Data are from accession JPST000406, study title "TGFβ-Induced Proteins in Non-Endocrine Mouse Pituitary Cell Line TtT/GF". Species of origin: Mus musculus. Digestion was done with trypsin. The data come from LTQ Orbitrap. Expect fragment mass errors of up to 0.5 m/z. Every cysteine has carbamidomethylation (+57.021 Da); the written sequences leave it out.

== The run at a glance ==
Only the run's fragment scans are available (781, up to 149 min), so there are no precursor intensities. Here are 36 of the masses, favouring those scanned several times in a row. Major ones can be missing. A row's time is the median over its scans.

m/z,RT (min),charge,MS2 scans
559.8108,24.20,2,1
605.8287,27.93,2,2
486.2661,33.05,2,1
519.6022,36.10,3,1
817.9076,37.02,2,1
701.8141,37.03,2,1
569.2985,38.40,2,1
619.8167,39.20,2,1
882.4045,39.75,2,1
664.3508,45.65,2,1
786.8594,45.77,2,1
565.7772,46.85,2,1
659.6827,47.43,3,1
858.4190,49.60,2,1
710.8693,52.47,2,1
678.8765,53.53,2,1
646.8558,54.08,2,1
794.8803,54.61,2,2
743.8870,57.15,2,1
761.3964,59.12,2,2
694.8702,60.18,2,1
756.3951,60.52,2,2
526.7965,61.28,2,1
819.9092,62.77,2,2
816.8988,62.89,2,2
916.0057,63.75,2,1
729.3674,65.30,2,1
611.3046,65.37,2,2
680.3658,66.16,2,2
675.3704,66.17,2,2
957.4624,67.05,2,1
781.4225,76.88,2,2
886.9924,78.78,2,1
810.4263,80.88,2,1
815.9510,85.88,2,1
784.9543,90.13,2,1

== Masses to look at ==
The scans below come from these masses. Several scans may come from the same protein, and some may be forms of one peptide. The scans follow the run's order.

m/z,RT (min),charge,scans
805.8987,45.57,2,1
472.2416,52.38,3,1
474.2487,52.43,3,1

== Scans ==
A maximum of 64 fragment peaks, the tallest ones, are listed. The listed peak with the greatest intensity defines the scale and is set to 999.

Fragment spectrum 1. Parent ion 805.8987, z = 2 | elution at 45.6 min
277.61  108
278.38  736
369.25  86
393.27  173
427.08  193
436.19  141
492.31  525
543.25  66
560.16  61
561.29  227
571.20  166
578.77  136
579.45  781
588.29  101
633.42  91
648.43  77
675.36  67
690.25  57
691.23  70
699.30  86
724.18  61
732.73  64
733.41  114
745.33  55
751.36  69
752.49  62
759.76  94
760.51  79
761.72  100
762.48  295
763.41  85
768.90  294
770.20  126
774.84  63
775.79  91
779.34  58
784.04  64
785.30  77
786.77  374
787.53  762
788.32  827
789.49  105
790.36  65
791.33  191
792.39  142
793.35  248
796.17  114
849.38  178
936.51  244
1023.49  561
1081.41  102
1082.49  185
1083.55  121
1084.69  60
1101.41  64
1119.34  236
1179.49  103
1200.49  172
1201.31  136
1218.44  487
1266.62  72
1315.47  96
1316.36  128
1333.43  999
Suggested sequence: VNMSGVSSSNGVVDPR[Label:13C(6)], probability 99%
From: Ubiquitin-conjugating enzyme E2 variant 1 (Ube2v1, Q9CZY3)
Labelled peaks:
y2: 278.38
y3: 393.27
y4: 492.31
a6: 560.16
b6-NH3: 571.20
b6: 588.29
y6: 648.43
b7: 675.36
y14^2+: 699.30
y7: 762.48
y7 M+1: 763.41
y8 or b9: 849.38
y9: 936.51
y10: 1023.49
b12-H2O: 1101.41
b12: 1119.34
y12: 1179.49
b13-H2O: 1200.49
b13-H2O M+1: 1201.31
b13: 1218.44
y13: 1266.62
b14-H2O: 1315.47
b14: 1333.43

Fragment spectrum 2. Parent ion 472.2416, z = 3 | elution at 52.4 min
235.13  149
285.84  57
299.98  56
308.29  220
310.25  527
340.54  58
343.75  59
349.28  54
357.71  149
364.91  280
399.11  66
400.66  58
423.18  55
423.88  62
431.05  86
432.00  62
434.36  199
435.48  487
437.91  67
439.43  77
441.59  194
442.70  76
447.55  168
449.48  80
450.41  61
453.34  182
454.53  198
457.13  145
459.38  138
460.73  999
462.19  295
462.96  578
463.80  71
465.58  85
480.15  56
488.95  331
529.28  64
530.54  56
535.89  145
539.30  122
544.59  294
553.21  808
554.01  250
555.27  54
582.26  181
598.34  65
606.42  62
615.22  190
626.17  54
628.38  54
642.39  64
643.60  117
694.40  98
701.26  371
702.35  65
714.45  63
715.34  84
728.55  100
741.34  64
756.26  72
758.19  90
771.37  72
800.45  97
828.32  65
Suggested sequence: NHLLHVFDEYK, probability 99%
From: Annexin A4 (Anxa4, P97429)
Labelled peaks:
b5^2+: 308.29
y2: 310.25
b6^2+: 357.71
b3: 364.91
y6^2+: 400.66
b7^2+: 431.05
y10^3+: 434.36
b8^2+: 488.95
b9^2+: 553.21
y9^2+: 582.26
b5: 615.22
y5: 701.26
y5 M+1: 702.35
b6: 714.45
y6: 800.45

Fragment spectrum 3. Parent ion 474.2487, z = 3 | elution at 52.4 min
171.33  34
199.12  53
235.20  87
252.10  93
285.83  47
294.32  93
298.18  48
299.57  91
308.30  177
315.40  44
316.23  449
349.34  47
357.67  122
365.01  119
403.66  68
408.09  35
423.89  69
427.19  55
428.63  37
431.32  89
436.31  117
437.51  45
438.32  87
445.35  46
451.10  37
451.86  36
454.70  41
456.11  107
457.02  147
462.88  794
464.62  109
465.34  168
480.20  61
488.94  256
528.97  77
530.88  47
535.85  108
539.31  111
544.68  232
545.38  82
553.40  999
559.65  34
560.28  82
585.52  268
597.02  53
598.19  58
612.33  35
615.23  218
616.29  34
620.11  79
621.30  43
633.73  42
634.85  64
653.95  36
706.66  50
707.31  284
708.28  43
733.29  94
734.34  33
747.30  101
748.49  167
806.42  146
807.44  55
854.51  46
Relative to scan 2, this peptide measures about 6.02 Da heavier. Shared peaks include scan 2's b5, b5^2+, b6^2+, b7^2+, b8^2+ and b9^2+. Shifted by that mass, divided by the ion's charge: that scan's y2 to 316.23, y5 to 707.31, y6 to 806.42, y6^2+ to 403.66, y9^2+ to 585.52.
Suggested sequence: NHLLHVFDEYK[Label:13C(6)], probability 99%
From: Annexin A4 (Anxa4, P97429)
Labelled peaks:
b2: 252.10
y2-H2O: 298.18
b5^2+: 308.30
y2: 316.23
b6^2+: 357.67
y6^2+: 403.66
y3-H2O: 427.19
b7^2+: 431.32
y10^3+: 436.31
y3: 445.35
b8^2+: 488.94
y8^2+: 528.97
b9^2+: 553.40
y4: 560.28
y9^2+: 585.52
b5: 615.23
b5 M+1: 616.29
b10^2+: 634.85
y10^2+: 653.95
y5: 707.31
y5 M+1: 708.28
y6: 806.42
y6 M+1: 807.44

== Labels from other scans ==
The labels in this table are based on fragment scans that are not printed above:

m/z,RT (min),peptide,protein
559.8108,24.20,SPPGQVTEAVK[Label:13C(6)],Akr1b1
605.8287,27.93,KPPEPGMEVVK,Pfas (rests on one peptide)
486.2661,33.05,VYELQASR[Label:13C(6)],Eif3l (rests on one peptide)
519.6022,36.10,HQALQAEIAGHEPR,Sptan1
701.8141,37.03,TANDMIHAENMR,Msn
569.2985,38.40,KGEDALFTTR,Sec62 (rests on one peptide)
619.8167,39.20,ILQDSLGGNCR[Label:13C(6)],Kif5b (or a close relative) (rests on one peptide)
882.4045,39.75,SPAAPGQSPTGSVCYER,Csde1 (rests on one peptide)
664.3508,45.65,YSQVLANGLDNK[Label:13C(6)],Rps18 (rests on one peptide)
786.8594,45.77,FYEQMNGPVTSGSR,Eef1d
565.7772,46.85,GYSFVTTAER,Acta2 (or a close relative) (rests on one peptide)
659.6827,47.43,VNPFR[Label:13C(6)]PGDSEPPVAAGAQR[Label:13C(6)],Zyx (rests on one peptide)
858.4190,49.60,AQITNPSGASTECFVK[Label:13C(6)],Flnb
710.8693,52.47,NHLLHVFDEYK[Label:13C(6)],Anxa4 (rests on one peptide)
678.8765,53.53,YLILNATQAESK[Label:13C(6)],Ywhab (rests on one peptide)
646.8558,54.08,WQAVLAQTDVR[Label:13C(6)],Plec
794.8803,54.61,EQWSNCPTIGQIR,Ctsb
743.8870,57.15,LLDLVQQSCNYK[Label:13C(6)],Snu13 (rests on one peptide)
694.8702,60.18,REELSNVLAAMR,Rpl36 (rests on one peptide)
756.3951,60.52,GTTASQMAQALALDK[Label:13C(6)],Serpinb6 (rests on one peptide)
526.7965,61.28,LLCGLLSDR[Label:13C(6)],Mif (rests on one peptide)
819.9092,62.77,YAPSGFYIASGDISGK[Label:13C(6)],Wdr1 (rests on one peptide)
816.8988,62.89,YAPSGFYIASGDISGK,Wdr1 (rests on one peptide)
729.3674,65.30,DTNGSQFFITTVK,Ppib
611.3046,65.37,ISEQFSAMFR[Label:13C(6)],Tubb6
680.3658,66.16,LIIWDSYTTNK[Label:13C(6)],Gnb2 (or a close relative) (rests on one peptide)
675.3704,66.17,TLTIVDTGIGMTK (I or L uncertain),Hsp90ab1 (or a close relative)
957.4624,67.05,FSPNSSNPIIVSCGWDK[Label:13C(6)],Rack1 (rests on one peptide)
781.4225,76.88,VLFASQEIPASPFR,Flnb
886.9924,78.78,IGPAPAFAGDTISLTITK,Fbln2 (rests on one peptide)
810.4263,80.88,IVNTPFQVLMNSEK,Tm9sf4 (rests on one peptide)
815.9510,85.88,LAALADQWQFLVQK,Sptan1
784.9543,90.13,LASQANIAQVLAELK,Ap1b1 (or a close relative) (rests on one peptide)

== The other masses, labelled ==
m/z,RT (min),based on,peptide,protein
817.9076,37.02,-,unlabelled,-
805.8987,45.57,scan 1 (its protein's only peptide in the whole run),VNMSGVSSSNGVVDPR[Label:13C(6)],Ube2v1 (rests on one peptide)
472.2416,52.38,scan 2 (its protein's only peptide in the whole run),NHLLHVFDEYK,Anxa4 (rests on one peptide)
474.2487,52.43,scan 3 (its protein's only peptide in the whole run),NHLLHVFDEYK[Label:13C(6)],Anxa4 (rests on one peptide)
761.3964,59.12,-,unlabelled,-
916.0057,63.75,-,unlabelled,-